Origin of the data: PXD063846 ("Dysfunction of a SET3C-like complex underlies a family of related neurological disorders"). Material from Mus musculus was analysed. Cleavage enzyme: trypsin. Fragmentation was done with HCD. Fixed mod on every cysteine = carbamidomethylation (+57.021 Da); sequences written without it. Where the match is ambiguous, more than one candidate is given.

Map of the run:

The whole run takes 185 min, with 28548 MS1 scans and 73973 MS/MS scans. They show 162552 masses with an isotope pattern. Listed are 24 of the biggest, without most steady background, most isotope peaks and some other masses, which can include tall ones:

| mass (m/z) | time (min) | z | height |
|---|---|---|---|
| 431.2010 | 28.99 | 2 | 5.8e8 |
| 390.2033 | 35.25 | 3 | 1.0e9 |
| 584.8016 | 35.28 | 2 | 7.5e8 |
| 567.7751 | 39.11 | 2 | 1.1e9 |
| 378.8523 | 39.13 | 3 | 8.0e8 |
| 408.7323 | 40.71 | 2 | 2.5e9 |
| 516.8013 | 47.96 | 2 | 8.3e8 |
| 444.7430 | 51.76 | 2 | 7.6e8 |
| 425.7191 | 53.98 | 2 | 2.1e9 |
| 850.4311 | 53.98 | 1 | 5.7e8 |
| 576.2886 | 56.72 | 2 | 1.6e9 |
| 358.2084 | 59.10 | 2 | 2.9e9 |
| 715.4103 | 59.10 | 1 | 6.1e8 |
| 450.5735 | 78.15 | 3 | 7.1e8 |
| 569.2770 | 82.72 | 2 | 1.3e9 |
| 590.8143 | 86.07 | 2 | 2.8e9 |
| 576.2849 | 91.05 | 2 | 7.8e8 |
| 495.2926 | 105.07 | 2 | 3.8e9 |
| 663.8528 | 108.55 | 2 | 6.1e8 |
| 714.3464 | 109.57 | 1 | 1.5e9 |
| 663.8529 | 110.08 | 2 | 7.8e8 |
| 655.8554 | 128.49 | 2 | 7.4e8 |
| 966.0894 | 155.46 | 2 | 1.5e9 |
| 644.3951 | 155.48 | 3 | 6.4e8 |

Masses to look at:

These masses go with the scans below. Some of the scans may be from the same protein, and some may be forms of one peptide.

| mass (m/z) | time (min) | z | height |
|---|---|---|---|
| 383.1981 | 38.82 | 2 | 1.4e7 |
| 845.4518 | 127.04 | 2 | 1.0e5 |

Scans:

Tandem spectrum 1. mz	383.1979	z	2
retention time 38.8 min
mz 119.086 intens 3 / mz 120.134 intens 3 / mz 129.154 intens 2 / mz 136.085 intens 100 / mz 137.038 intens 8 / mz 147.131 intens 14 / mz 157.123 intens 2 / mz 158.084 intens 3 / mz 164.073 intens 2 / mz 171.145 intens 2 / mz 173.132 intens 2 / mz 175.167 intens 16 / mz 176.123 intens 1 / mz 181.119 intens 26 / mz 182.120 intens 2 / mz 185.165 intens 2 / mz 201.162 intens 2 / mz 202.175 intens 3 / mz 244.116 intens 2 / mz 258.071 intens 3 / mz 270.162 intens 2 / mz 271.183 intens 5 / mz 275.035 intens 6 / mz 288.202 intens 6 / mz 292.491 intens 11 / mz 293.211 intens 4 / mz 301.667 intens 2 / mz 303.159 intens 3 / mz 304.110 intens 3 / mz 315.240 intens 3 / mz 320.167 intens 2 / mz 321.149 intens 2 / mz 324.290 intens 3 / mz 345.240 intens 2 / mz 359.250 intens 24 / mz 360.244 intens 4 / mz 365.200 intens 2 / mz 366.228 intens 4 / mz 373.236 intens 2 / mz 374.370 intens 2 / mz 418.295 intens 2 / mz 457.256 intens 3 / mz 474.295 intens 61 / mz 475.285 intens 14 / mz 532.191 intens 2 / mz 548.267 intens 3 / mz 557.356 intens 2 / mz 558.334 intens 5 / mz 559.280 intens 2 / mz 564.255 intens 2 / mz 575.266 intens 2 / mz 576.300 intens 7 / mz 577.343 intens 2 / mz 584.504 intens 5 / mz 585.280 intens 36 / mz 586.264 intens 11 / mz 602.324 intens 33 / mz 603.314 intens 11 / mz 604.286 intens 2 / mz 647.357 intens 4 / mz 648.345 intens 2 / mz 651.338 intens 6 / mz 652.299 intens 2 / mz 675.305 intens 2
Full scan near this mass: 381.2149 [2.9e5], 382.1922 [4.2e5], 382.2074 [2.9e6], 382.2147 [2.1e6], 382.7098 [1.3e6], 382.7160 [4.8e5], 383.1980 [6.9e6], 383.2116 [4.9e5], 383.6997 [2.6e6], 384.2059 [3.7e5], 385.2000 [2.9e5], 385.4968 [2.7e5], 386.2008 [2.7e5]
What each peak is:
ion	m/z
y2 +LR	288.20
y3 +A	359.25
y6 +GAD	602.32
y6^2+	301.67
y2-NH3	271.18
y4-NH3	457.26
y6-NH3	585.28
Candidate peptides:
* YGADALR: about even, 55%

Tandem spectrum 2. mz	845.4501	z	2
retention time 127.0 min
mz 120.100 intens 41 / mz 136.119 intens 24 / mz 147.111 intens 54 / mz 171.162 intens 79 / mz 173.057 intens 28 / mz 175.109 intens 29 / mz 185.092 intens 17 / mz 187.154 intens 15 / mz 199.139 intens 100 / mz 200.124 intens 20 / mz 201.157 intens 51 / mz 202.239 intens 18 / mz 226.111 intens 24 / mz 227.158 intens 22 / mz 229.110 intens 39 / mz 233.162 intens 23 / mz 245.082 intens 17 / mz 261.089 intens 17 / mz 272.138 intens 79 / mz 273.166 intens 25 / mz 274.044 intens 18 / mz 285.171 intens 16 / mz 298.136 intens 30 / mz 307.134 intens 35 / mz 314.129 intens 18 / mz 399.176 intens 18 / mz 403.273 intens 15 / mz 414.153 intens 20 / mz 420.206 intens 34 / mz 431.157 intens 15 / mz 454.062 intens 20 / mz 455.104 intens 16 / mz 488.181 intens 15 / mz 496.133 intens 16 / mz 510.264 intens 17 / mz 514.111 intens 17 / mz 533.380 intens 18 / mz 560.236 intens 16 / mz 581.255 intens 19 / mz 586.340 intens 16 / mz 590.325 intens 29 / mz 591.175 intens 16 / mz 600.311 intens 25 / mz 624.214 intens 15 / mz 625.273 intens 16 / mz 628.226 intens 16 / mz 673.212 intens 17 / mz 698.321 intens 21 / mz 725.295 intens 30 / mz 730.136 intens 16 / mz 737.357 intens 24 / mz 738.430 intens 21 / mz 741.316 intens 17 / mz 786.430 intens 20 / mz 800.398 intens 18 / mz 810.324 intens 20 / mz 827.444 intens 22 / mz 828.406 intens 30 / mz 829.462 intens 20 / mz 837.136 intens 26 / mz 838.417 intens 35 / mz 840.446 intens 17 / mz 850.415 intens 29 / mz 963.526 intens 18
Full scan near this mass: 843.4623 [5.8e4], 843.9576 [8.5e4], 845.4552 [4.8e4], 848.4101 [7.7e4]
What each peak is:
ion	m/z
y1 +K	147.11
y2 +C	307.13
y5 +GIL	590.33
y6 +M[Oxidation]	737.36
y8 +LI	963.53
b2 +VV	199.14
b8	840.45
Candidate peptides:
* VVVENGELIM[Oxidation]GILCK: almost certain, 99%
From: DNA-directed RNA polymerase II subunit RPB1 (Polr2a, P08775)

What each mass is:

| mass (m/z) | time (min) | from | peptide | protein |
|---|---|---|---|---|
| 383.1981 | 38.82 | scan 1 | YGADALR (uncertain) | - |
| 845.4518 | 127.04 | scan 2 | VVVENGELIM[Oxidation]GILCK | Polr2a |